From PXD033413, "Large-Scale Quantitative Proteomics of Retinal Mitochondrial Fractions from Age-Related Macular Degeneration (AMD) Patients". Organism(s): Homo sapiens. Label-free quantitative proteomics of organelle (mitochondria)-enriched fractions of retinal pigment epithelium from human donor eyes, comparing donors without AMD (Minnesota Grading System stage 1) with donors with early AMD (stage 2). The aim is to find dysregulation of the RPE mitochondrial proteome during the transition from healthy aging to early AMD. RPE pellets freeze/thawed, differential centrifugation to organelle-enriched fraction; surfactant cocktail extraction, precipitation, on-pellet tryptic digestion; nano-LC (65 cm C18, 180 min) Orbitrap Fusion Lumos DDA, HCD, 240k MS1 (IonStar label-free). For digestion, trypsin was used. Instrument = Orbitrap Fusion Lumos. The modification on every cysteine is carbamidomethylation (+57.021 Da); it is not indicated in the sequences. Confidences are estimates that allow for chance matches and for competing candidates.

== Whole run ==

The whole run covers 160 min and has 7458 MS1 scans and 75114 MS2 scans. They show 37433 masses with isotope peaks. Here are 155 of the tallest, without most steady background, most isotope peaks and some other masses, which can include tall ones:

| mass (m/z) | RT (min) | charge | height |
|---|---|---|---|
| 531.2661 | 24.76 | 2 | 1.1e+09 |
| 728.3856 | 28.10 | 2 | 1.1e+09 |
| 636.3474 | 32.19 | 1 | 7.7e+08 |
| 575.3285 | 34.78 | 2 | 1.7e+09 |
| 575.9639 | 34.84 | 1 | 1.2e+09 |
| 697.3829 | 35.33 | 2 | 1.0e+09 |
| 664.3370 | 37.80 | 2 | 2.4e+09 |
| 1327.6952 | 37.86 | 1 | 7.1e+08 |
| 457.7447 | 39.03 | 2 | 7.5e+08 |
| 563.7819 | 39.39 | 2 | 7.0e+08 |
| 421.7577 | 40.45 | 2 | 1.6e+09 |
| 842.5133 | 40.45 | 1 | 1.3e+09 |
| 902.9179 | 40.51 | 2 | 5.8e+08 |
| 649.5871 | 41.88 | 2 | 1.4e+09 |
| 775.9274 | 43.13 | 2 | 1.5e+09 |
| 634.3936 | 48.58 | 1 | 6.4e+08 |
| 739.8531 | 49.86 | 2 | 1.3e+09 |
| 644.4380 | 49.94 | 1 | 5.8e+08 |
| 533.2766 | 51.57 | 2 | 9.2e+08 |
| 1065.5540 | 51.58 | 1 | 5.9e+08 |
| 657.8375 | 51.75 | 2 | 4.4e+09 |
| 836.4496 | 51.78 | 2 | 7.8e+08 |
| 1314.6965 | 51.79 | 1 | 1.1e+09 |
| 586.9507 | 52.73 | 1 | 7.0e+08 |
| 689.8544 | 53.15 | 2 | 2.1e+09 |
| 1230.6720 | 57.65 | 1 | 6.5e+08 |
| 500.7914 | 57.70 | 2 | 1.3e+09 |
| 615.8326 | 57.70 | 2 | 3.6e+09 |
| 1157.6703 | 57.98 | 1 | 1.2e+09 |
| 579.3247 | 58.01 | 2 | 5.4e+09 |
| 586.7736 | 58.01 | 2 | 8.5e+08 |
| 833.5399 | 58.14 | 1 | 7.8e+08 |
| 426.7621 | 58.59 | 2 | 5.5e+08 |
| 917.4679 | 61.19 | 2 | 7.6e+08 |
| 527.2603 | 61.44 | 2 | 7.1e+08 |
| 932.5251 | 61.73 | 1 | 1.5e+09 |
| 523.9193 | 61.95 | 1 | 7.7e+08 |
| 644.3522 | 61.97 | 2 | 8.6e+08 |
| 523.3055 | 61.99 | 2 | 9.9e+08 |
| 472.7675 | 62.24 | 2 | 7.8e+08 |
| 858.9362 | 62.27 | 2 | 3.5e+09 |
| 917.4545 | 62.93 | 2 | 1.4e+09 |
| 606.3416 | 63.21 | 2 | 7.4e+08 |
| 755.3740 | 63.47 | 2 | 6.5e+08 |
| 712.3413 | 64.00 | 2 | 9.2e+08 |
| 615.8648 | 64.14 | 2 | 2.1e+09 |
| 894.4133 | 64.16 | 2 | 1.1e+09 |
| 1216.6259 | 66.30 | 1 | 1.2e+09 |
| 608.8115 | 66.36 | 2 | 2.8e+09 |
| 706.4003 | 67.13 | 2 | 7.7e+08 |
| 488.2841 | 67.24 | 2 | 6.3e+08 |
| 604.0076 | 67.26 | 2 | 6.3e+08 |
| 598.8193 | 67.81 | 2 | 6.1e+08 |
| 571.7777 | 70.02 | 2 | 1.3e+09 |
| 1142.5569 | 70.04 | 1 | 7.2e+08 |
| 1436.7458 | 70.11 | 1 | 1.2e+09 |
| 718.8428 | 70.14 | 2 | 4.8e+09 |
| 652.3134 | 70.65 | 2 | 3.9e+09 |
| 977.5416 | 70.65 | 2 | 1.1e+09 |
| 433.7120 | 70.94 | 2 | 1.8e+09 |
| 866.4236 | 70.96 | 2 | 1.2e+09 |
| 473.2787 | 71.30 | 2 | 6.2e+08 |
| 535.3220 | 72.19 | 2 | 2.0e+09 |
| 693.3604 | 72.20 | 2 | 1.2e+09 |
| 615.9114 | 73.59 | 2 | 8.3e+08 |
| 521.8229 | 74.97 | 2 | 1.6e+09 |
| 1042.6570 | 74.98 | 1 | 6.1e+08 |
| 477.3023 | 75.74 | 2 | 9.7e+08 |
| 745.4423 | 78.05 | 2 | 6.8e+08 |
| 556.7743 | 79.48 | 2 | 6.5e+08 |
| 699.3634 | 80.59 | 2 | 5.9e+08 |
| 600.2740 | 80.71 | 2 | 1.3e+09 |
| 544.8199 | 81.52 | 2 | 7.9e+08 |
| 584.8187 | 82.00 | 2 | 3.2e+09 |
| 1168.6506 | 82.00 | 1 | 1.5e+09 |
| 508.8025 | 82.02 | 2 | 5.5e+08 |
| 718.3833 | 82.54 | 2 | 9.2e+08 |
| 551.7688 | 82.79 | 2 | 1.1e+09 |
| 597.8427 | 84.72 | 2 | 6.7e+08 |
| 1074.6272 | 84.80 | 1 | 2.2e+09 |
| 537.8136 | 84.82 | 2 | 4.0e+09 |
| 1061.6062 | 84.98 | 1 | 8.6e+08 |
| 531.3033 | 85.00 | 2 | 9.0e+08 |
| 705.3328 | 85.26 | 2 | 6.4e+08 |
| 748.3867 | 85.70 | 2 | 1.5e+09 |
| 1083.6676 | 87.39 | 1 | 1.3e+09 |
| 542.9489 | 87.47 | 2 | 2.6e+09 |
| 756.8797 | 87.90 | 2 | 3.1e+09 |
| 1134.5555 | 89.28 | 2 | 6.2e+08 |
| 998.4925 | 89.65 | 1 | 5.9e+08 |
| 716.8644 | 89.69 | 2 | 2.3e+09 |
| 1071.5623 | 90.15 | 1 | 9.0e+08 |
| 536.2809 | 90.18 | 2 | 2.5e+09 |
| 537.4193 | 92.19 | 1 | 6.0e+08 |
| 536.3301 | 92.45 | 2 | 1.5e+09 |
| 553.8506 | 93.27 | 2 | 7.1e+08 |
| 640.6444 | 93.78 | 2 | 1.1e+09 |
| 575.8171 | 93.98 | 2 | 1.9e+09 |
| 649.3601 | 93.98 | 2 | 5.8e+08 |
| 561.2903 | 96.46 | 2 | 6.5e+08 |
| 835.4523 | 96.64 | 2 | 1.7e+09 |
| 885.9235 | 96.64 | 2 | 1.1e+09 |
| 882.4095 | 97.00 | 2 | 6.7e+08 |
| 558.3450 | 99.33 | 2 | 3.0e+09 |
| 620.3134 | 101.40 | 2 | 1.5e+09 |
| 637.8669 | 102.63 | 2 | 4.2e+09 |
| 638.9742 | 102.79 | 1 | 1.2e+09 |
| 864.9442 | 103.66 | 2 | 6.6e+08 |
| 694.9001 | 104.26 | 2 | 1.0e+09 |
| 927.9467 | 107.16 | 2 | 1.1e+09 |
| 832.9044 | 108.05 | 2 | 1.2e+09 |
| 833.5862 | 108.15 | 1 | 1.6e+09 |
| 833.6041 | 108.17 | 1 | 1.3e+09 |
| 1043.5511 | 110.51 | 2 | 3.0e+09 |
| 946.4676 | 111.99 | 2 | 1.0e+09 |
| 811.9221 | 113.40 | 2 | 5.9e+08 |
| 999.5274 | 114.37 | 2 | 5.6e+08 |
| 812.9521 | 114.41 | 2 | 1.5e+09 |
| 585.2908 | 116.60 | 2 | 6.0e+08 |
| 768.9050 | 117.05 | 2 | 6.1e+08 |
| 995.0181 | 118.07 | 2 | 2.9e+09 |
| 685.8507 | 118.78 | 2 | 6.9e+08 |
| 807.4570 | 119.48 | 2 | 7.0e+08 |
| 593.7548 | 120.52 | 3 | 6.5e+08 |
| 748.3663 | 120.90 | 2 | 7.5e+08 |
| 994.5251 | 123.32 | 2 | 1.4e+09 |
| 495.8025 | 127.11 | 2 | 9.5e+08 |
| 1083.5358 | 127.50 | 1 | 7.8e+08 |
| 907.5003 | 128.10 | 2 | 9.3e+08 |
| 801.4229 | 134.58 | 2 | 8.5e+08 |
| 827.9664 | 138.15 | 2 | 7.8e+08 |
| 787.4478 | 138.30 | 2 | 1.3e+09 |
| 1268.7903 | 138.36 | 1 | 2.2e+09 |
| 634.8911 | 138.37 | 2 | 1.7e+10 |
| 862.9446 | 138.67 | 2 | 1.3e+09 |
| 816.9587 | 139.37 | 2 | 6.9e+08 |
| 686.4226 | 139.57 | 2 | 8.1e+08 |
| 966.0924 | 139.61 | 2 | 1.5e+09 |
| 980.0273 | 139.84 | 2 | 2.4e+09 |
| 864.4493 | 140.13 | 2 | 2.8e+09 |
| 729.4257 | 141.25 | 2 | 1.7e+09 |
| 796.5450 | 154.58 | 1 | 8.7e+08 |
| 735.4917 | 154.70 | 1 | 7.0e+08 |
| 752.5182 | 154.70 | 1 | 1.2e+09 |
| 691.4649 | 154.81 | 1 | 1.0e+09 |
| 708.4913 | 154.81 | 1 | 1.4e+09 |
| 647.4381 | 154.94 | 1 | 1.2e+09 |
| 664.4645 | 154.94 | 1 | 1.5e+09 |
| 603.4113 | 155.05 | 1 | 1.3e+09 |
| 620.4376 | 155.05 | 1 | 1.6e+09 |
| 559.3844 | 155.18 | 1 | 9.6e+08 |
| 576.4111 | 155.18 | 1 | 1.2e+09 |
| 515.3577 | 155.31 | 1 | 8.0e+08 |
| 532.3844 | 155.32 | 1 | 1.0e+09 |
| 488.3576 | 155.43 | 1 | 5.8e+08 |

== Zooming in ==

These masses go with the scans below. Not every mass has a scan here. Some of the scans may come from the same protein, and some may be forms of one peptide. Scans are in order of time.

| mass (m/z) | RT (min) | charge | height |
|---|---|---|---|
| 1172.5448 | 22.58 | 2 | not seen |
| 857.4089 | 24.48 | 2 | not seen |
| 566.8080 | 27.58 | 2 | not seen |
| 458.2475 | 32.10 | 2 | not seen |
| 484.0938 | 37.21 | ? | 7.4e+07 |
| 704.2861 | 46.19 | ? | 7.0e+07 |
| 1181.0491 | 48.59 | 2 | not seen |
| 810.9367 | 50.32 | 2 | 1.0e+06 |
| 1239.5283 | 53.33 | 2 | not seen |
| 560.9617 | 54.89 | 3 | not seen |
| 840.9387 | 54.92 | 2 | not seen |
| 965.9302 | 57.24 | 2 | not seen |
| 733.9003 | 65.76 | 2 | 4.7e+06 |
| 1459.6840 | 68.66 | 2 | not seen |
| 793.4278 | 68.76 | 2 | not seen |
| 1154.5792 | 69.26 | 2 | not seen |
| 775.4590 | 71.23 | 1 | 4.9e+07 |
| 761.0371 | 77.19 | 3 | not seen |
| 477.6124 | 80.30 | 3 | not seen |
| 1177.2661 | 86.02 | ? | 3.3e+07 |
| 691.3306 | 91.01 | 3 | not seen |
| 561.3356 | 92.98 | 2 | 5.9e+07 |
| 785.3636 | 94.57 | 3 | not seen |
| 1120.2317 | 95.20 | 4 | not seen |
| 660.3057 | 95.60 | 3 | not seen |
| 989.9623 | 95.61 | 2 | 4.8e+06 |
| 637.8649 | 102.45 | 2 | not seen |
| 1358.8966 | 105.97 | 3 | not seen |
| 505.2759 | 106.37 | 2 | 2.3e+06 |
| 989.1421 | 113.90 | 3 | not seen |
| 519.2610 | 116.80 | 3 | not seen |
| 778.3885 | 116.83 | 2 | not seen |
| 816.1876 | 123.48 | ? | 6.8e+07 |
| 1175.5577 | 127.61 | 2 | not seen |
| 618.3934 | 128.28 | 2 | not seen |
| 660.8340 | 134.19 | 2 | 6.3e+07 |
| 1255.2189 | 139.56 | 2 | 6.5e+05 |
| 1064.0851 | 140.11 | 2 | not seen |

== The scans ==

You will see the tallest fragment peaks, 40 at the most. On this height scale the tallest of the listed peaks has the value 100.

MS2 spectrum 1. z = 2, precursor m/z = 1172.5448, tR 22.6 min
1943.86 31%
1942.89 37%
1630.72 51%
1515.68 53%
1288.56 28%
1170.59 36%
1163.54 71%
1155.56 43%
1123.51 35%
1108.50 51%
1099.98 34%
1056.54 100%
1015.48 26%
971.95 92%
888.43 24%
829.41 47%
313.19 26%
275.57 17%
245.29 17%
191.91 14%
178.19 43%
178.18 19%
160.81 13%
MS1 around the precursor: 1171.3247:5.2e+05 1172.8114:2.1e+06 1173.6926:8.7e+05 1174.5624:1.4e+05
Candidates: {"VSQSPSKDSEENPATEERPEK": 0.90}
Fragment ions: 313.19: int(PSK), 829.41: b8, 888.43: y7, 971.95: y17^2, 1015.48: y18^2, 1056.54: y9, 1163.54: p-H2O^2, 1170.59: y10, 1288.56: b12, 1515.68: y13, 1630.72: y14, 1942.89: y17

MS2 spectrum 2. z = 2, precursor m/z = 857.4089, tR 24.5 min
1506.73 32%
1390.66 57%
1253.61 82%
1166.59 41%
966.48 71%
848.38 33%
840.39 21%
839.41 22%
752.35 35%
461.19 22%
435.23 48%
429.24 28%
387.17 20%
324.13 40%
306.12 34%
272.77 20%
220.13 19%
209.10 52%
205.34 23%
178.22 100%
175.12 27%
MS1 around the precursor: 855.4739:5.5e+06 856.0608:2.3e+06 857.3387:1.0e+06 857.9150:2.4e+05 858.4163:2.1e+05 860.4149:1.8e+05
Candidates: {"HADHSSLTLGSGSSTTR": 0.90}
Fragment ions: 175.12: y1, 209.10: b2, 306.12: b3-H2O, 324.13: b3, 461.19: b4, 752.35: y8, 966.48: y10, 1166.59: y12, 1253.61: y13

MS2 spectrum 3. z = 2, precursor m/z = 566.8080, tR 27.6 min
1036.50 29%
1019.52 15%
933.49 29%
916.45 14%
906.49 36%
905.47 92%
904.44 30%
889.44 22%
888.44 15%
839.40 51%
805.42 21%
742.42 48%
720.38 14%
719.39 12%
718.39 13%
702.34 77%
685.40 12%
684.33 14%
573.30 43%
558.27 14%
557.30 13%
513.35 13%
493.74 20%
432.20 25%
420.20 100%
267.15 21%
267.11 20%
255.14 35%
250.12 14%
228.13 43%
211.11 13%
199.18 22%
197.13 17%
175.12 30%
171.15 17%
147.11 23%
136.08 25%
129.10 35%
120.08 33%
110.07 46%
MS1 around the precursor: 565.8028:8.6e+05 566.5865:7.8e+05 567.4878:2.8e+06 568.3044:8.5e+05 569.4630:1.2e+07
Candidates: {"INYGGDIPRK": 0.99}
Fragment ions: 129.10: y1-H2O, 136.08: Y immonium, 147.11: y1, 211.11: b2-NH3, 228.13: b2, 513.35: y4, 685.40: y6, 742.42: y7, 888.44: y8-NH3, 905.47: y8, 1019.52: y9

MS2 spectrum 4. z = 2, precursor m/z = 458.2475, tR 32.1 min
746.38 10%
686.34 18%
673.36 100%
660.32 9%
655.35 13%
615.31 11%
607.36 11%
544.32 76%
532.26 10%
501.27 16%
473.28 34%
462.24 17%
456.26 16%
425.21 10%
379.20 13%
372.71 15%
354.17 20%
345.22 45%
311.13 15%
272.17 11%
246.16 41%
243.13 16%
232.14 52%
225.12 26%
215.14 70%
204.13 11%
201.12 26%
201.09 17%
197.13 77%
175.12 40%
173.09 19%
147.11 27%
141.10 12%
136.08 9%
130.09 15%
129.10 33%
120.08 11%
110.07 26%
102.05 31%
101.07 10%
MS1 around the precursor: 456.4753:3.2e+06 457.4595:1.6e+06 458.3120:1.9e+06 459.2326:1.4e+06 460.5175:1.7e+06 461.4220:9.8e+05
Candidates: {"ELEAQLGR": 0.99}
Fragment ions: 101.07: Q immonium, 102.05: a1, 173.09: int(EA-CO), 175.12: y1, 201.09: int(EA), 215.14: a2, 225.12: b2-H2O, 232.14: y2, 243.13: b2, 345.22: y3, 354.17: b3-H2O, 425.21: b4-H2O, 456.26: y4-NH3, 473.28: y4, 544.32: y5, 655.35: y6-H2O, 673.36: y6

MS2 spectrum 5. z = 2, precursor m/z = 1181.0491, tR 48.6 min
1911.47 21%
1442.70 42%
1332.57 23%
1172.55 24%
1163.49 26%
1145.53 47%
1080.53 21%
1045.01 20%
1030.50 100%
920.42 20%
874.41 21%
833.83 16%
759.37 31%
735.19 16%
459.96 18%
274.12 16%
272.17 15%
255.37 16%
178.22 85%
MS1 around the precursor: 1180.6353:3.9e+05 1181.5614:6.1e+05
Candidates: {"LCLKEDCPSLN(+0.98)GVHNTSYPR": 0.90}
Fragment ions: 272.17: y2, 274.12: b2, 759.37: b6, 874.41: y7, 920.42: b16^2, 1030.50: y9, 1145.53: y10, 1172.55: p-NH3^2, 1442.70: y13

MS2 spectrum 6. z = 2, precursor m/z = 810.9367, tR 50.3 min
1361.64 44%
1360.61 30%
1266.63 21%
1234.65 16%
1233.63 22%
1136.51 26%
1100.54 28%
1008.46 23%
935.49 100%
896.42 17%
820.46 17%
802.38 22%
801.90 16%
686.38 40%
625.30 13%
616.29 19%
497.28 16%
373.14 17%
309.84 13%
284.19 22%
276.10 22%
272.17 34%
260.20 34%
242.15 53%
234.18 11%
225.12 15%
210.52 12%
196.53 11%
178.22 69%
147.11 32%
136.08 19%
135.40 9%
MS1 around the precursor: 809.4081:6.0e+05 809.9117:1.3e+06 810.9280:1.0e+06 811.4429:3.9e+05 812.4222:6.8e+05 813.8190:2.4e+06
Candidates: {"IQIPRPDDPSNQIK": 0.99}
Fragment ions: 147.11: y1, 225.12: b2-NH3, 242.15: b2, 260.20: y2, 625.30: y11-NH3^2, 686.38: y6, 820.46: b7, 935.49: b8, 1233.63: b11, 1266.63: y11

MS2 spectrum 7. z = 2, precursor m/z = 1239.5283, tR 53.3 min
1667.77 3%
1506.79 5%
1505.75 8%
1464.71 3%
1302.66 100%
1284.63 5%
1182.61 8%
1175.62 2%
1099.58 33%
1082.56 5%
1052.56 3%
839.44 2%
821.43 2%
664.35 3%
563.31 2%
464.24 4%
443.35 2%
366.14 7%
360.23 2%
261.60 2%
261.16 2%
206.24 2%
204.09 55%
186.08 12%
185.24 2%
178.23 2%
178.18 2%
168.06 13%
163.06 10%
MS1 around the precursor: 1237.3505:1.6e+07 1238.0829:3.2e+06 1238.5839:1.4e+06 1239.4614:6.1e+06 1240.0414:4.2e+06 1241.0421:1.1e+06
Candidates: {"SYAGFLTVN(+1378.48)K": 0.90}
Fragment ions: 168.06: ox HexNAc-2H2O, 186.08: ox HexNAc-H2O, 204.09: ox HexNAc, 261.16: y2, 360.23: y3, 366.14: ox HexHexNAc, 821.43: b8-H2O, 839.44: b8, 1099.58: Y0, 1302.66: Y1, 1505.75: Y2, 1667.77: Y3

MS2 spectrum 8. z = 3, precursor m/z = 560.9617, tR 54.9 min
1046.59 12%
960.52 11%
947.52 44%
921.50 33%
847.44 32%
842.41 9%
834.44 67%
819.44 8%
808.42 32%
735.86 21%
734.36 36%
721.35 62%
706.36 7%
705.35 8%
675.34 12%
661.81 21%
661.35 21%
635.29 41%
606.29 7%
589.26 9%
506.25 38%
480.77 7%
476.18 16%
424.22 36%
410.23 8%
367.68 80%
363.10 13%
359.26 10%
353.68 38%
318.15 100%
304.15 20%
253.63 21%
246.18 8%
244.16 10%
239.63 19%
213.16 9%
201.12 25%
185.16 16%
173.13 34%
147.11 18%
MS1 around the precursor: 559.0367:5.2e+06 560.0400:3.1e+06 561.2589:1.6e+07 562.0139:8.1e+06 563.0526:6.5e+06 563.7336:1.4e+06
Candidates: {"DRPHEVLLCSDLVK": 0.99}
Fragment ions: 147.11: y1, 185.16: int(VL-CO), 213.16: int(VL), 246.18: y2, 253.63: b4^2, 318.15: b5^2, 359.26: y3, 363.10: int(CSD), 367.68: b6^2, 424.22: b7^2, 476.18: int(LCSD), 480.77: b8^2, 506.25: b4, 635.29: b5, 661.81: b11^2, 706.36: a6, 721.35: y6, 734.36: b6, 819.44: a7, 834.44: y7, 847.44: b7, 947.52: y8, 960.52: b8, 1046.59: y9

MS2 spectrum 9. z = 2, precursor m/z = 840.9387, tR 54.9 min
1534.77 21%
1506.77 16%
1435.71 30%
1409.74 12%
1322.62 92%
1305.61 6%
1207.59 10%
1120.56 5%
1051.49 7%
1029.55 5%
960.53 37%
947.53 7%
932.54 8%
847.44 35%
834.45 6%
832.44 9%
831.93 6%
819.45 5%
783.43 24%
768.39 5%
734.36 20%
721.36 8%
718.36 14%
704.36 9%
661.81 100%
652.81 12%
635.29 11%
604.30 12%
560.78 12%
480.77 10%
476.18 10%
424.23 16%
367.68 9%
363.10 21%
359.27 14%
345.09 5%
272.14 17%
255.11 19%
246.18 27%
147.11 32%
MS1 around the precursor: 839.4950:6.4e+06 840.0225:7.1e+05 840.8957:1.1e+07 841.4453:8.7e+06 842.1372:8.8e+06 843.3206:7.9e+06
The same neutral mass as scan 8, at another charge and at about the same time. The peaks in common include scan 8's b8^2, b11^2, y1, y2, y3, y6, y7 and y8.
Candidates: {"DRPHEVLLCSDLVK": 0.99}
Fragment ions: 147.11: y1, 246.18: y2, 255.11: b2-NH3, 272.14: b2, 345.09: int(CSD-H2O), 359.27: y3, 363.10: int(CSD), 424.23: b7^2, 476.18: int(LCSD), 480.77: b8^2, 560.78: b9^2, 604.30: b10^2, 635.29: b5, 652.81: b11-H2O^2, 661.81: b11^2, 718.36: b12^2, 721.36: y6, 734.36: b6, 783.43: y13^2, 819.45: a7, 831.93: p-H2O^2, 832.44: p-NH3^2, 834.45: y7, 847.44: b7, 932.54: a8, 947.53: y8, 960.53: b8, 1120.56: b9, 1207.59: b10, 1322.62: b11, 1409.74: y12, 1435.71: b12, 1506.77: a13, 1534.77: b13

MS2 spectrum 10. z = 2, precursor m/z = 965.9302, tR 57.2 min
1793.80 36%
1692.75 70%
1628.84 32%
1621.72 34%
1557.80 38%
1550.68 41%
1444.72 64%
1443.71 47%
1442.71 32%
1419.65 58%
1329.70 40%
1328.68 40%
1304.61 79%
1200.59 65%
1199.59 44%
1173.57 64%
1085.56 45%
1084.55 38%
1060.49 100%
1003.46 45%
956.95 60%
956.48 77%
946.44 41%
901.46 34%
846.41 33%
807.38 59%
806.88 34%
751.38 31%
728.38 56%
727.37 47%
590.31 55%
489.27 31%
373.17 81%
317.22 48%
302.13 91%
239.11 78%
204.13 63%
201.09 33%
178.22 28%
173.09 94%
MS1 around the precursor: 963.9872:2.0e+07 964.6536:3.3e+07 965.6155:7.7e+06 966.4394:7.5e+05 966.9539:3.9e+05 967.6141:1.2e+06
Candidates: {"HTAAMDMLGGPGIESQCR": 0.99}
Fragment ions: 239.11: b2, 946.44: y8, 1003.46: y9, 1060.49: y10, 1173.57: y11, 1304.61: y12, 1419.65: y13, 1550.68: y14, 1621.72: y15, 1692.75: y16, 1793.80: y17

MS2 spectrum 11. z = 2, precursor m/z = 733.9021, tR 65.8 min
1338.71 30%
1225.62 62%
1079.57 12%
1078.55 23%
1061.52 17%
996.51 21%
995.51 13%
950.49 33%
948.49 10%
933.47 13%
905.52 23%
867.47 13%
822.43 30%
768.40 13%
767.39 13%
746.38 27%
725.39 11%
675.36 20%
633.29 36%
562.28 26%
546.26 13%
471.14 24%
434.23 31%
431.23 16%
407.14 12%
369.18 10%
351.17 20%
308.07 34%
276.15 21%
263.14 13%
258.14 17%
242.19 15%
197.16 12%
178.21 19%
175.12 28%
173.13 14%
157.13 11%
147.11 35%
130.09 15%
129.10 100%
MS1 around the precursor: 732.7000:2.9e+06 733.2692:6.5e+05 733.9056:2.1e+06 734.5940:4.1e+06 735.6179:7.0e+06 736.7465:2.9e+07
Candidates: {"KLFQQFLQSAEK": 0.99}
Fragment ions: 129.10: y1-H2O, 130.09: y1-NH3, 147.11: y1, 242.19: b2, 258.14: y2-H2O, 276.15: y2, 434.23: y4, 562.28: y5, 675.36: y6, 725.39: p-NH3^2, 822.43: y7, 905.52: b7, 933.47: y8-NH3, 950.49: y8, 1061.52: y9-NH3, 1078.55: y9, 1225.62: y10, 1338.71: y11

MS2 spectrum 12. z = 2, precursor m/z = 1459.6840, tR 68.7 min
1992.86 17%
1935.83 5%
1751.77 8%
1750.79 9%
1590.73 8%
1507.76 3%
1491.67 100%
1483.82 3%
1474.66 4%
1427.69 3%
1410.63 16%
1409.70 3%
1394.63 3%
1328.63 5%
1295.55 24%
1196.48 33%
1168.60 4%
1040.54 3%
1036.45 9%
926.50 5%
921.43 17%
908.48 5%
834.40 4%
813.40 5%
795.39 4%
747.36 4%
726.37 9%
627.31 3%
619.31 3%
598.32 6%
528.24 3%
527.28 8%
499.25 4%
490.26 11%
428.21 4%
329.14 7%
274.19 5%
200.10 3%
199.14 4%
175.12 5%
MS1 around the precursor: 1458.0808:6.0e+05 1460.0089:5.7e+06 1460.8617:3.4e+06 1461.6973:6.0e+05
Candidates: {"VVAQEAQSLGGQCVPVVCDSSQESEVR": 0.99}
Fragment ions: 175.12: y1, 199.14: b2, 200.10: int(AQ), 274.19: y2, 329.14: int(AQE), 428.21: int(VAQE), 490.26: y4, 527.28: b5, 598.32: b6, 619.31: y5, 726.37: b7, 747.36: y6, 795.39: b8-H2O, 813.40: b8, 834.40: y7, 908.48: b9-H2O, 921.43: y8, 926.50: b9, 1036.45: y9, 1040.54: b11, 1168.60: b12, 1196.48: y10, 1295.55: y11, 1328.63: b13, 1394.63: y12, 1409.70: b14-H2O, 1427.69: b14, 1474.66: y13-NH3, 1491.67: y13, 1590.73: y14, 1750.79: y15, 1935.83: y17, 1992.86: y18

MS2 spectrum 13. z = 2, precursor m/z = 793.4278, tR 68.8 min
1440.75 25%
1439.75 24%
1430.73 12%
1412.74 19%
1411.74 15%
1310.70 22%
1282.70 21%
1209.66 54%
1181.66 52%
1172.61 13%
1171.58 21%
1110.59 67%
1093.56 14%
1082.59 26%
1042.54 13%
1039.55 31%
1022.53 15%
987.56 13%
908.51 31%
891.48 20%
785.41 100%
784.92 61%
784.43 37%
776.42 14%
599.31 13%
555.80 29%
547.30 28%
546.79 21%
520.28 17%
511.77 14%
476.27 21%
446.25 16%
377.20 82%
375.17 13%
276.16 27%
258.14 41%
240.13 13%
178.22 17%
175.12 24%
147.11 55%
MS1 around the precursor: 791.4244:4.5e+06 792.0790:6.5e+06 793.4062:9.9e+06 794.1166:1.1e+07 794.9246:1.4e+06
Candidates: {"QQWRPVLMAVTEK": 0.99}
Fragment ions: 147.11: y1, 258.14: y2-H2O, 276.16: y2, 377.20: y3, 446.25: b7-NH3^2, 476.27: y4, 511.77: b8-NH3^2, 520.28: b8^2, 546.79: b9-H2O^2, 547.30: b9-H2O^2 13C, 555.80: b9^2, 599.31: b4, 784.43: p-H2O^2, 784.92: p-NH3^2, 891.48: b7-NH3, 908.51: b7, 987.56: y9, 1022.53: b8-NH3, 1039.55: b8, 1082.59: a9, 1093.56: b9-NH3, 1110.59: b9, 1181.66: a10, 1209.66: b10, 1310.70: b11, 1439.75: b12, 1440.75: b12 13C

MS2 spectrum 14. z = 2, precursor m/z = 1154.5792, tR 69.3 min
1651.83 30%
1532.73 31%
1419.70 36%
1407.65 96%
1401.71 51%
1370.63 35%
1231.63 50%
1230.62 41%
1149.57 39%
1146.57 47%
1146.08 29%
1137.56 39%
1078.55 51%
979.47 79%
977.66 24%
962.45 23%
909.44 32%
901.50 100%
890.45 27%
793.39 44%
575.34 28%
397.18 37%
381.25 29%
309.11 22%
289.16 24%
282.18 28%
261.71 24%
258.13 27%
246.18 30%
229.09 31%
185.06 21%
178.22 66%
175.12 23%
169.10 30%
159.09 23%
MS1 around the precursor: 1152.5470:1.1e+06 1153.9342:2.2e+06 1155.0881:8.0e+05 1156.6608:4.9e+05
Candidates: {"AWQSLANHAVAEEPAGTSLEVK": 0.90}
Fragment ions: 159.09: W immonium, 169.10: int(PA), 246.18: y2, 258.13: b2, 575.34: y5, 901.50: y9, 962.45: b9-NH3, 979.47: b9, 1078.55: b10, 1146.08: p-NH3^2, 1149.57: b11, 1230.62: y12, 1231.63: y12 13C, 1407.65: b13, 1651.83: y16

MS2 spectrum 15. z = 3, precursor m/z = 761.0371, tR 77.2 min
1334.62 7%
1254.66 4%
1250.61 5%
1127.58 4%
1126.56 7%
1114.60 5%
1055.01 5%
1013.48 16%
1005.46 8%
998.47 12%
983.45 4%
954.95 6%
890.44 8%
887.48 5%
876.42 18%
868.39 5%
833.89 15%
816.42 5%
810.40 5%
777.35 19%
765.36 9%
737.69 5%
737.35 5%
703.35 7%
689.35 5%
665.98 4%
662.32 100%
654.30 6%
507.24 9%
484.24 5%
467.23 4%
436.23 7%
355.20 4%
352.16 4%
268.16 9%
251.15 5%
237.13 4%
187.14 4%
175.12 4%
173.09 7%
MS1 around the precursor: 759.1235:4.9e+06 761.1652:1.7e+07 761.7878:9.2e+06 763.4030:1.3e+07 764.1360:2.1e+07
Candidates: {"ATLSELHCDKLHVDPENFR": 0.99}
Fragment ions: 173.09: b2, 175.12: y1, 237.13: int(HV), 251.15: int(LH), 268.16: b3-H2O, 352.16: int(HVD), 355.20: b4-H2O, 436.23: y3, 467.23: int(SELH), 484.24: b5-H2O, 507.24: y8^2, 662.32: y5, 665.98: y16^3, 703.35: b12^2, 765.36: y12^2, 777.35: y6, 810.40: b14^2, 833.89: y13^2, 876.42: y7, 890.44: y14^2, 954.95: y15^2, 998.47: y16^2, 1013.48: y8, 1055.01: y17^2, 1126.56: y9, 1250.61: b11-H2O, 1254.66: y10

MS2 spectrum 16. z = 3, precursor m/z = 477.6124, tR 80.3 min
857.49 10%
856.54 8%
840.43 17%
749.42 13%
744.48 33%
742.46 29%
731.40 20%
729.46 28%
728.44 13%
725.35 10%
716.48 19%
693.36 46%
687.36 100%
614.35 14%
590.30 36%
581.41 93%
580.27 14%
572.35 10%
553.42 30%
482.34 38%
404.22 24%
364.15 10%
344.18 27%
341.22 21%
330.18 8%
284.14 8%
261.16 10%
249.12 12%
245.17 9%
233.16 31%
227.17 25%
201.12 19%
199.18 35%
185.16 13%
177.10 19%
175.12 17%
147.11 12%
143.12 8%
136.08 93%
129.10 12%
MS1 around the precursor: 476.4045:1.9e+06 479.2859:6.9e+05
Candidates: {"RLLVVYPWTQR": 0.99}
Fragment ions: 136.08: Y immonium, 175.12: y1, 199.18: int(LL-CO), 227.17: int(LL), 233.16: b4-NH3^2, 284.14: int(PW), 344.18: y5^2, 404.22: y3, 482.34: b4, 553.42: a5, 581.41: b5, 590.30: y4, 687.36: y5, 716.48: a6, 744.48: b6

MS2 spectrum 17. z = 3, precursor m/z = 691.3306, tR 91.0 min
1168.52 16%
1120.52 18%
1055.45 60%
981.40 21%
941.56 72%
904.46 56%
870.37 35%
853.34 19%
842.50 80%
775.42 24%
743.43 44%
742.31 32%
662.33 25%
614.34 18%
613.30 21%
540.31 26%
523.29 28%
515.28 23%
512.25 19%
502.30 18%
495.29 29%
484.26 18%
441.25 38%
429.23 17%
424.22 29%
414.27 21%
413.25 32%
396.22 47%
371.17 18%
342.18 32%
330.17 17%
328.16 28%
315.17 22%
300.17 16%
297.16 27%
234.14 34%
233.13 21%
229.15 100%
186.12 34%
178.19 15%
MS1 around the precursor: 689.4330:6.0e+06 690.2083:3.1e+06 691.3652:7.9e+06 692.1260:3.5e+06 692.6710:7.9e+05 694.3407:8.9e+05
Candidates: {"KYPICIELGQQDDFMSK": 0.99}
Fragment ions: 234.14: y2, 371.17: int(PIC), 484.26: int(PICI), 502.30: b4, 512.25: y4, 613.30: int(PICIE), 662.33: b5, 742.31: y6, 775.42: b6, 853.34: y7-NH3, 870.37: y7, 904.46: b7, 981.40: y8-NH3, 1055.45: y9, 1168.52: y10
Likely co-fragmented peptide: LGGNVVVSLEGKPL (2+, m/z 691.40): 229.15: y2, 342.18: b4, 441.25: b5, 540.31: b6, 743.43: y7, 842.50: y8, 941.56: y9

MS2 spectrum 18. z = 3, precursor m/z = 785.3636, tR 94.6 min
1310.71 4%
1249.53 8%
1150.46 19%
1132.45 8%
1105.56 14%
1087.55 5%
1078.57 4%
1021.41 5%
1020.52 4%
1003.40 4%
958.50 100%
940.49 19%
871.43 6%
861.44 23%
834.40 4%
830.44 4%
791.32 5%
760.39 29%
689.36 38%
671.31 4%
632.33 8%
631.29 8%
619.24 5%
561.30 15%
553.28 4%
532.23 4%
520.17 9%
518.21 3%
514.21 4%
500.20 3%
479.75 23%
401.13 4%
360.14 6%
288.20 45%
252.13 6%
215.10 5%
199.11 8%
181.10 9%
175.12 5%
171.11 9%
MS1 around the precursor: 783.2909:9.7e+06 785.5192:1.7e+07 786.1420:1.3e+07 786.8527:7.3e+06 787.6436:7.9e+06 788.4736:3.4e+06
Candidates: {"VDSDTLCTEEVFPTAGAGTDLR": 0.99}
Fragment ions: 171.11: int(PT-CO), 175.12: y1, 181.10: int(PT-H2O), 199.11: int(PT), 215.10: b2, 288.20: y2, 360.14: int(TEE), 479.75: y10^2, 500.20: b5-H2O, 518.21: b5, 520.17: int(CTEE), 553.28: y11^2, 561.30: y5, 631.29: b6, 632.33: y6, 689.36: y7, 760.39: y8, 791.32: b7, 861.44: y9, 940.49: y10-H2O, 958.50: y10, 1003.40: b9-H2O, 1021.41: b9, 1087.55: y11-H2O, 1105.56: y11, 1132.45: b10-H2O, 1150.46: b10, 1249.53: b11

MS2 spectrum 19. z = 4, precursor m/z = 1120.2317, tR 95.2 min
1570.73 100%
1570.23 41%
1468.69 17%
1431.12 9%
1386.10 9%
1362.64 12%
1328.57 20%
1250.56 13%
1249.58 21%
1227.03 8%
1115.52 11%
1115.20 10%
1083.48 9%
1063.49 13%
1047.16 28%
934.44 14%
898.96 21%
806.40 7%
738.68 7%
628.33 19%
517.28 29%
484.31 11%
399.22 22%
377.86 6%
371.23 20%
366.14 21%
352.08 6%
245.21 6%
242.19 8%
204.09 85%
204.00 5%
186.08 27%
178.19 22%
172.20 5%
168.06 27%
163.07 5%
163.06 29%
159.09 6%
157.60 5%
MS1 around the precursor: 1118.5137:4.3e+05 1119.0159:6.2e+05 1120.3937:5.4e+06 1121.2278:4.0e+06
Candidates: {"LKELPGVCN(+1540.53)ETMMALWEECKPCLK selected as M+1": 0.90}
Fragment ions: 159.09: W immonium, 168.06: ox HexNAc-2H2O, 186.08: ox HexNAc-H2O, 204.09: ox HexNAc, 242.19: b2, 366.14: ox HexHexNAc, 371.23: b3, 484.31: b4, 517.28: y4, 934.44: y7, 1047.16: Y1^3, 1063.49: y8, 1227.03: y20^2, 1249.58: y9, 1250.56: b21-NH3^2, 1362.64: y10, 1468.69: Y0^2, 1570.23: Y1^2, 1570.73: Y1^2 13C

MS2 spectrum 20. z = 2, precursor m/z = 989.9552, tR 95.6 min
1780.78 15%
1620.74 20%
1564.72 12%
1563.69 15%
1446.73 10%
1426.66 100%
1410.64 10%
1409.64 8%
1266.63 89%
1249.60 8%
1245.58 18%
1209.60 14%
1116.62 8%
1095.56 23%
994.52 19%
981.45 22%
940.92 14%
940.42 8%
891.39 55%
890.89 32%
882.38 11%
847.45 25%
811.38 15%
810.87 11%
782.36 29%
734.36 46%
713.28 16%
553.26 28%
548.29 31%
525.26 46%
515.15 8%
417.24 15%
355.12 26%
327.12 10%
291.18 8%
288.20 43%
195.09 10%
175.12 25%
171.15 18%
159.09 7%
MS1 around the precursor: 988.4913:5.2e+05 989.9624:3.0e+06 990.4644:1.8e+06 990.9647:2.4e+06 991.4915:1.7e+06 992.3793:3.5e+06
Candidates: {"VVCGHCGNTFLWMELR": 0.99}
Fragment ions: 159.09: W immonium, 171.15: a2, 175.12: y1, 195.09: int(GH), 288.20: y2, 355.12: int(CGH), 417.24: y3, 515.15: int(CGHC), 525.26: a5, 548.29: y4, 553.26: b5, 713.28: b6, 734.36: y5, 782.36: y12^2, 810.87: y13^2, 811.38: y13^2 13C, 847.45: y6, 882.38: y14-NH3^2, 890.89: y14^2, 891.39: y14^2 13C, 940.42: y15^2, 940.92: y15^2 13C, 981.45: p-NH3^2, 994.52: y7, 1095.56: y8, 1209.60: y9, 1249.60: y10-NH3, 1266.63: y10, 1409.64: y11-NH3, 1410.64: y11-NH3 13C, 1426.66: y11, 1620.74: y13, 1780.78: y14

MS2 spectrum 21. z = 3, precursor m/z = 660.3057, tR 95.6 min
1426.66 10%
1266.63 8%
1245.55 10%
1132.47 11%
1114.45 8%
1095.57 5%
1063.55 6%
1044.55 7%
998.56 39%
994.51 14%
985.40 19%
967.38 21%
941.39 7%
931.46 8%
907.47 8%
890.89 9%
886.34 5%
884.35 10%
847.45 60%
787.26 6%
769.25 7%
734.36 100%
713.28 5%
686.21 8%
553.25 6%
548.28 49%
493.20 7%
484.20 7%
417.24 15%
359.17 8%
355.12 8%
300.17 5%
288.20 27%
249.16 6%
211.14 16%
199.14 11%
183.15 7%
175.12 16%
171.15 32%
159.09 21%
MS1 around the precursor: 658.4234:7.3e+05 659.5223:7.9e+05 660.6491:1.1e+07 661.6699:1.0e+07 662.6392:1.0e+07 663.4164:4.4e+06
The same neutral mass as scan 20, at another charge and at about the same time. The peaks in common include scan 20's y4, y5, y6, y7, y8, y10, y11 and y14^2.
Candidates: {"VVCGHCGNTFLWMELR": 0.99}
Fragment ions: 159.09: W immonium, 171.15: a2, 175.12: y1, 199.14: b2, 288.20: y2, 300.17: int(LW), 355.12: int(CGH), 359.17: b3, 417.24: y3, 484.20: b9-H2O^2, 493.20: b9^2, 548.28: y4, 553.25: b5, 713.28: b6, 734.36: y5, 847.45: y6, 884.35: b8, 890.89: y14^2, 967.38: b9-H2O, 985.40: b9, 994.51: y7, 1095.57: y8, 1114.45: b10-H2O, 1132.47: b10, 1245.55: b11, 1266.63: y10, 1426.66: y11

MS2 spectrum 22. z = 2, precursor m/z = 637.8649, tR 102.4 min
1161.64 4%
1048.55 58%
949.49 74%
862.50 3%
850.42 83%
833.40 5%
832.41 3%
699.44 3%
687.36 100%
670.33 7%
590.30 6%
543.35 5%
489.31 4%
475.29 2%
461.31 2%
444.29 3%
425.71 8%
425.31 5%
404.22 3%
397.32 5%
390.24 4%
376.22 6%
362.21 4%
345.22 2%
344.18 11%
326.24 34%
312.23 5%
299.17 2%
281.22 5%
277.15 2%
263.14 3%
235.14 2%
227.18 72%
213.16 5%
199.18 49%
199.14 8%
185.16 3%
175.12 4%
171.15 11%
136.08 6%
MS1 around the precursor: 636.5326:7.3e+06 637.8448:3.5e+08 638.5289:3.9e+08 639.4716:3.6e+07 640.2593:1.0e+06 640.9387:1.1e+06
Relative to scan 16, the neutral mass is about 156.10 Da lighter. The peaks in common include that scan's y1, y3, y4, y5 and y5^2. Moved by the same mass: that scan's b4 to 326.24 (b3 here), b5 to 425.31 (b4 here).
Candidates: {"LLVVYPWTQR": 0.99}
Fragment ions: 136.08: Y immonium, 171.15: int(VV-CO), 175.12: y1, 185.16: int(LV-CO), 199.14: int(VV), 199.18: a2, 213.16: int(LV), 227.18: b2, 235.14: int(VY-CO), 263.14: int(VY), 312.23: int(LVV), 326.24: b3, 344.18: y5^2, 362.21: int(VVY), 397.32: a4, 404.22: y3, 425.31: b4, 425.71: y6^2, 475.29: int(LVVY), 590.30: y4, 670.33: y5-NH3, 687.36: y5, 832.41: y6-H2O, 833.40: y6-NH3, 850.42: y6, 949.49: y7, 1048.55: y8, 1161.64: y9
Likely co-fragmented peptide: QGLLYGVPVSLK (2+, m/z 637.38): 299.17: b3, 543.35: y5, 699.44: y7, 862.50: y8

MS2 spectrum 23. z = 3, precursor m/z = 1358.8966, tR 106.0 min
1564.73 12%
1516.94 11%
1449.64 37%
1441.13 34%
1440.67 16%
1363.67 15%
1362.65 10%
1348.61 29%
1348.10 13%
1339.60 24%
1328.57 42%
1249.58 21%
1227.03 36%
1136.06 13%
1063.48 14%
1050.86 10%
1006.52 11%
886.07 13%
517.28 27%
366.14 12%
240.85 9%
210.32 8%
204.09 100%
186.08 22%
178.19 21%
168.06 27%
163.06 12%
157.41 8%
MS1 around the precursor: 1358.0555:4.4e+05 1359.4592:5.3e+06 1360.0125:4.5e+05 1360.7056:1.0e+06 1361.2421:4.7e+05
Candidates: {"ELPGVCN(+1378.48)ETMMALWEECKPCLK selected as M+1": 0.90}
Fragment ions: 168.06: ox HexNAc-2H2O, 186.08: ox HexNAc-H2O, 204.09: ox HexNAc, 366.14: ox HexHexNAc, 517.28: y4, 1063.48: y8, 1227.03: y20^2, 1249.58: y9, 1348.10: Y0^2, 1348.61: Y0^2 13C, 1362.65: y10, 1449.64: Y1^2, 1564.73: y12

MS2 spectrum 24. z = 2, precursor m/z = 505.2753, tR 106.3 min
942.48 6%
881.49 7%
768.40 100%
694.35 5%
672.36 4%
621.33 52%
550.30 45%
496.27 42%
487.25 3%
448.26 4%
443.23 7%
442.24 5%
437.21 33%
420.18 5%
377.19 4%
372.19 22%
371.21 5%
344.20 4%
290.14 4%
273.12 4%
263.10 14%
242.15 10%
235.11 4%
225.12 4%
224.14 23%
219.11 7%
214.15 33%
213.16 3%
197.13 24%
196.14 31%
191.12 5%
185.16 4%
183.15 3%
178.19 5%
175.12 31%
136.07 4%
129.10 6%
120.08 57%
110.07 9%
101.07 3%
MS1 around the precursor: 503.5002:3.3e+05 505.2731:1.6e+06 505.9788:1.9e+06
Candidates: {"QLFALFDR": 0.99}
Fragment ions: 101.07: a1, 120.08: F immonium, 175.12: y1, 191.12: int(FA-CO), 214.15: a2, 219.11: int(FA), 224.14: b2-H2O, 225.12: b2-NH3, 235.11: int(FD-CO), 242.15: b2, 263.10: int(FD), 273.12: y2-NH3, 290.14: y2, 371.21: b3-H2O, 372.19: b3-NH3, 420.18: y3-NH3, 437.21: y3, 442.24: b4-H2O, 443.23: b4-NH3, 496.27: p-H2O^2, 550.30: y4, 621.33: y5, 768.40: y6, 881.49: y7

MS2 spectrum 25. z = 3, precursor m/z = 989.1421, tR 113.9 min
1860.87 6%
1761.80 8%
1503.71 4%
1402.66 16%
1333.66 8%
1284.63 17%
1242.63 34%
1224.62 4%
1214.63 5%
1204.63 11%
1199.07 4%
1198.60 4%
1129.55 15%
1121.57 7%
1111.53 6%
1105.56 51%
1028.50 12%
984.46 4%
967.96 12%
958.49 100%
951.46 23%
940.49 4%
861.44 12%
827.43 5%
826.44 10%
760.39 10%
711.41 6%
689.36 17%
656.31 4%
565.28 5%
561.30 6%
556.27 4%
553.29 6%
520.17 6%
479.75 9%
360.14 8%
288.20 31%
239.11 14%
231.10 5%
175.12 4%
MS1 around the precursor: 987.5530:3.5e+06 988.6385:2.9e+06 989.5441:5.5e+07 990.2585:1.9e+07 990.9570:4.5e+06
Against scan 18, this peptide measures about 611.34 Da heavier. Recurring here: scan 18's y5, y7, y8, y9, y10, y10^2, y11 and y11^2. Shifted by that mass: scan 18's b2 to 826.44 (b7 here), b5 to 1129.55 (b10 here), b6 to 1242.63 (b11 here), b7 to 1402.66 (b12 here), b10 to 1761.80 (b15 here).
Candidates: {"DLLNRVDSDTLCTEEVFPTAGAGTDLR": 0.99}
Fragment ions: 175.12: y1, 231.10: int(TE), 288.20: y2, 360.14: int(TEE), 479.75: y10^2, 520.17: int(CTEE), 553.29: y11^2, 556.27: b10-H2O^2, 561.30: y5, 565.28: b10^2, 689.36: y7, 711.41: b6, 760.39: y8, 826.44: b7, 861.44: y9, 940.49: y10-H2O, 958.49: y10, 1028.50: b9, 1105.56: y11, 1111.53: b10-H2O, 1129.55: b10, 1204.63: y12, 1214.63: a11, 1224.62: b11-H2O, 1242.63: b11, 1333.66: y13, 1402.66: b12, 1503.71: b13, 1761.80: b15, 1860.87: b16

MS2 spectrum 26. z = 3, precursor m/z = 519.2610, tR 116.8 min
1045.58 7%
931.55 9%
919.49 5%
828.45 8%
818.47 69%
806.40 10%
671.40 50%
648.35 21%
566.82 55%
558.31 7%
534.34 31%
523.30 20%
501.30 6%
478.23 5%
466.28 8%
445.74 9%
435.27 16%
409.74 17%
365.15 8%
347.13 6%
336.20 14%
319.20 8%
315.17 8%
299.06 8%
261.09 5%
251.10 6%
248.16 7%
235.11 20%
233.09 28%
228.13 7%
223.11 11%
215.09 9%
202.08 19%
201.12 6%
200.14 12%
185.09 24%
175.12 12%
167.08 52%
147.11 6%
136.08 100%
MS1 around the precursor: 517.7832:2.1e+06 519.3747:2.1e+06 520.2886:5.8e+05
Candidates: {"EMYSNIFHVFIR": 0.99}
Fragment ions: 136.08: Y immonium, 175.12: y1, 200.14: int(NI-CO), 202.08: int(SN), 223.11: int(YS-CO), 228.13: int(NI), 233.09: a2, 251.10: int(YS), 261.09: b2, 315.17: int(SNI), 336.20: y5^2, 347.13: int(YSN-H2O), 365.15: int(YSN), 409.74: y6^2, 435.27: y3, 466.28: y7^2, 478.23: int(YSNI), 523.30: y8^2, 534.34: y4, 558.31: y9-NH3^2, 566.82: y9^2, 648.35: y10^2, 671.40: y5, 818.47: y6, 931.55: y7

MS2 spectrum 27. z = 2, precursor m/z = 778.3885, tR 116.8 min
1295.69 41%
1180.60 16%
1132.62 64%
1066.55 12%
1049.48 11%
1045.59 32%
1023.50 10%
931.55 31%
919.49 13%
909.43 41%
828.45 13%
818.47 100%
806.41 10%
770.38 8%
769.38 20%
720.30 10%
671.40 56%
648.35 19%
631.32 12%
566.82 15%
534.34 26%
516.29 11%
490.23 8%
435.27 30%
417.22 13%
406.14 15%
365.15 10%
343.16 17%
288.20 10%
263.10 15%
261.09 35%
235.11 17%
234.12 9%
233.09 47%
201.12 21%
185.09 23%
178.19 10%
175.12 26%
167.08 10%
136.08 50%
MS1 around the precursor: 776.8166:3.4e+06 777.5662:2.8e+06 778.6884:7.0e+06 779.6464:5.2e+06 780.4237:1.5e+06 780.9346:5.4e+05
Same neutral mass as scan 26, in a different charge state and at about the same time. Recurring here: that scan's y1, y3, y4, y5, y6, y7, y9^2 and y10^2.
Candidates: {"EMYSNIFHVFIR": 0.99}
Fragment ions: 136.08: Y immonium, 175.12: y1, 233.09: a2, 261.09: b2, 288.20: y2, 365.15: int(YSN), 406.14: b3-H2O, 435.27: y3, 534.34: y4, 566.82: y9^2, 648.35: y10^2, 671.40: y5, 720.30: b6-H2O, 769.38: p-H2O^2, 818.47: y6, 931.55: y7, 1045.59: y8, 1132.62: y9, 1295.69: y10

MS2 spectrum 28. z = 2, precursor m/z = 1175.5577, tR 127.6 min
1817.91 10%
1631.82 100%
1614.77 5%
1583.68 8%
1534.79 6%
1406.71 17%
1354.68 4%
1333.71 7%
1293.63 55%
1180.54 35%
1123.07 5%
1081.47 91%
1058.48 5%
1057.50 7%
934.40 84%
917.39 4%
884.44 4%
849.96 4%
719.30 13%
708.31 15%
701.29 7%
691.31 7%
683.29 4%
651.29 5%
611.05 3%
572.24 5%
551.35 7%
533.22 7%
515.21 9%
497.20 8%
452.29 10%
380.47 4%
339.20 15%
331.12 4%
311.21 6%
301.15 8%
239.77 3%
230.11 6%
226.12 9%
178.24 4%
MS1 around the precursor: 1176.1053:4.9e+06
Candidates: {"TTSGGEWPQILVFPEGTCTNR": 0.99}
Fragment ions: 226.12: int(PQ), 331.12: int(SGGE), 339.20: int(PQI), 452.29: int(PQIL), 515.21: b6-H2O, 533.22: b6, 551.35: int(PQILV), 651.29: y5, 701.29: b7-H2O, 708.31: y6, 719.30: b7, 934.40: y8, 1057.50: b10, 1081.47: y9, 1180.54: y10, 1293.63: y11, 1406.71: y12, 1631.82: y14, 1817.91: y15

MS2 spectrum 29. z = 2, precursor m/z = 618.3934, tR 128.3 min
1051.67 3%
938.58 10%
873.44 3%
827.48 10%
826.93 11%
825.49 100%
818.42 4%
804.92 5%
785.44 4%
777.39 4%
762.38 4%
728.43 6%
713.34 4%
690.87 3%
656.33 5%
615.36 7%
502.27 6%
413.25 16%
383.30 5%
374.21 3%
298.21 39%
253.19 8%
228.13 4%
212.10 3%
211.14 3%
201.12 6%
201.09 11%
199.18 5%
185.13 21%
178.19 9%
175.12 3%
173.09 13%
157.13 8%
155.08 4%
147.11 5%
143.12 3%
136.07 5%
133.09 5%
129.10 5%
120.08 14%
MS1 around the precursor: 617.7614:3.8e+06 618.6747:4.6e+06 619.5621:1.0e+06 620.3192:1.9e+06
Candidates: {"LLALVKHVQSK": 0.45, "LALLVKHVQSK": 0.35}
Fragment ions for the leading candidate: 129.10: y1-H2O, 147.11: y1, 157.13: int(LA-CO), 185.13: int(LA), 199.18: a2, 228.13: int(VQ), 298.21: b3, 413.25: y7^2, 825.49: y7, 938.58: y8

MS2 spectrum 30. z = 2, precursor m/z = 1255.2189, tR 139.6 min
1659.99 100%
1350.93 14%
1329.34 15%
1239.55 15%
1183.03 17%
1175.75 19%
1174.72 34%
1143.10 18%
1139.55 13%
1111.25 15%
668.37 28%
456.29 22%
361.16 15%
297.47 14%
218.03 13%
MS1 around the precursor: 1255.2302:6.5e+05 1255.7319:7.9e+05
Candidates: {"SCLITFKPGAFIPGVPVQPVLLR": 0.60}
Fragment ions: 361.16: b3, 668.37: b12^2, 1174.72: y11, 1659.99: y16

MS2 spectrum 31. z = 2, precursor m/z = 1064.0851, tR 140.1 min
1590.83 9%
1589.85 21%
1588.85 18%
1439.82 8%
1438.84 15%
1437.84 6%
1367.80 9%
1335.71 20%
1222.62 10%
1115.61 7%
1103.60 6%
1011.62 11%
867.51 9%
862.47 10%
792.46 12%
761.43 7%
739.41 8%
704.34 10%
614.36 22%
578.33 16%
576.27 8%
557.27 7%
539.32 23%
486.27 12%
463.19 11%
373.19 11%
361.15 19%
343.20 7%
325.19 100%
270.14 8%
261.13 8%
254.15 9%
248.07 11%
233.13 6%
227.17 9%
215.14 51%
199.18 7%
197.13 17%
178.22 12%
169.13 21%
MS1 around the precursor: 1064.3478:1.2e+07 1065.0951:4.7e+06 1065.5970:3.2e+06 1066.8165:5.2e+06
Candidates: {"SCLITFKPGAFIPGVPVQPV": 0.90}
Fragment ions: 197.13: y2-H2O, 215.14: y2, 248.07: b2, 254.15: int(PGV), 325.19: y3-H2O, 343.20: y3, 361.15: b3, 373.19: int(PGAF), 486.27: int(PGAFI), 539.32: y5, 557.27: b5-H2O, 578.33: int(PGVPVQ), 704.34: b6-H2O, 792.46: y8, 1222.62: b11, 1335.71: b12, 1588.85: b15, 1589.85: b15 13C

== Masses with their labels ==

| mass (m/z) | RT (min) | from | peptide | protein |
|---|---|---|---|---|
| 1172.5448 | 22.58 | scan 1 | VSQSPSKDSEENPATEERPEK | STX18 |
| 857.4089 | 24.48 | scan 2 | HADHSSLTLGSGSSTTR | HUWE1 |
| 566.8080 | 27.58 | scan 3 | INYGGDIPRK | SEC14L2 |
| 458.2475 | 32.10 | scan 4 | ELEAQLGR | CCDC61 |
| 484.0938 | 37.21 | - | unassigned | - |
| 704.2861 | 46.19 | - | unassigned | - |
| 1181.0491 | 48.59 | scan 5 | LCLKEDCPSLN(+0.98)GVHNTSYPR | NUDT12 |
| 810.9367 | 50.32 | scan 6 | IQIPRPDDPSNQIK | HDLBP |
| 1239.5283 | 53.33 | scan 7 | SYAGFLTVN(+1378.48)K | CPVL |
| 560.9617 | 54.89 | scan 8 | DRPHEVLLCSDLVK | CHCHD6 |
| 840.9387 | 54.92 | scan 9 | DRPHEVLLCSDLVK | CHCHD6 |
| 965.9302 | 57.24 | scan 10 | HTAAMDMLGGPGIESQCR | HSDL2 |
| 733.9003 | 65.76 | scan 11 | KLFQQFLQSAEK | GRK1 |
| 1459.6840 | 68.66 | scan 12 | VVAQEAQSLGGQCVPVVCDSSQESEVR | DHRS1 |
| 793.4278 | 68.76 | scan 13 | QQWRPVLMAVTEK | SNTB2 |
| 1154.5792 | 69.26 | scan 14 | AWQSLANHAVAEEPAGTSLEVK | PEX26 |
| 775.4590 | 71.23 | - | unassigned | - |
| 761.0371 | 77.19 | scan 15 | ATLSELHCDKLHVDPENFR | HBB (or a close relative) |
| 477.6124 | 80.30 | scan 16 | RLLVVYPWTQR | HBB (or a close relative) |
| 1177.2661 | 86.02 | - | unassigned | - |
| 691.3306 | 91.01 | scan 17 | KYPICIELGQQDDFMSK | TEX2 |
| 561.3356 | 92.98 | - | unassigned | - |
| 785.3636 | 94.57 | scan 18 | VDSDTLCTEEVFPTAGAGTDLR | NDUFS1 |
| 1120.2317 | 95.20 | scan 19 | LKELPGVCN(+1540.53)ETMMALWEECKPCLK selected as M+1 | CLU |
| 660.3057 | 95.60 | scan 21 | VVCGHCGNTFLWMELR | PIP4P2 |
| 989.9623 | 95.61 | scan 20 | VVCGHCGNTFLWMELR | PIP4P2 |
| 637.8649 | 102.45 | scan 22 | LLVVYPWTQR | HBB (or a close relative) |
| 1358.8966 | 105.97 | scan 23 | ELPGVCN(+1378.48)ETMMALWEECKPCLK selected as M+1 | CLU |
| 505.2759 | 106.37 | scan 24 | QLFALFDR | LPCAT2 |
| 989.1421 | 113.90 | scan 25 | DLLNRVDSDTLCTEEVFPTAGAGTDLR | NDUFS1 |
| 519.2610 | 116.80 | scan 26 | EMYSNIFHVFIR | SLC25A42 |
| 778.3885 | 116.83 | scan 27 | EMYSNIFHVFIR | SLC25A42 |
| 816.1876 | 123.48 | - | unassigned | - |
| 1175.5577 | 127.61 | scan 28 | TTSGGEWPQILVFPEGTCTNR | LPCAT2 |
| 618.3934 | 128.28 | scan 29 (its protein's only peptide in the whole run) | LLALVKHVQSK (only a guess) | UBXN7, if the peptide is right (rests on one peptide) |
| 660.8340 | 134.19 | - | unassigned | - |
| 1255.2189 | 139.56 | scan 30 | SCLITFKPGAFIPGVPVQPVLLR (uncertain) | LPCAT2, if the peptide is right |
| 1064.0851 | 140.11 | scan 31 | SCLITFKPGAFIPGVPVQPV | LPCAT2 |

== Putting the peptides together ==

- Scans 15, 16 and 22: 3 peptides of Hemoglobin subunit beta (HBB, P68871). These scans cover residues 31-41 and 87-105 of its 147 residues. 2 of the peptides could also come from a close relative.
- Scans 18 and 25: 2 peptides of NADH-ubiquinone oxidoreductase 75 kDa subunit, mitochondrial (NDUFS1, P28331). These scans cover residues 356-382 of its 727 residues.
- Scans 19 and 23: 2 peptides of Clusterin (CLU, P10909). These scans cover residues 95-118 of its 449 residues.
- Scans 24, 28 and 31: 3 peptides of Lysophosphatidylcholine acyltransferase 2 (LPCAT2, Q7L5N7). These scans cover residues 206-246 and 398-405 of its 544 residues. Scan 30 may belong here too.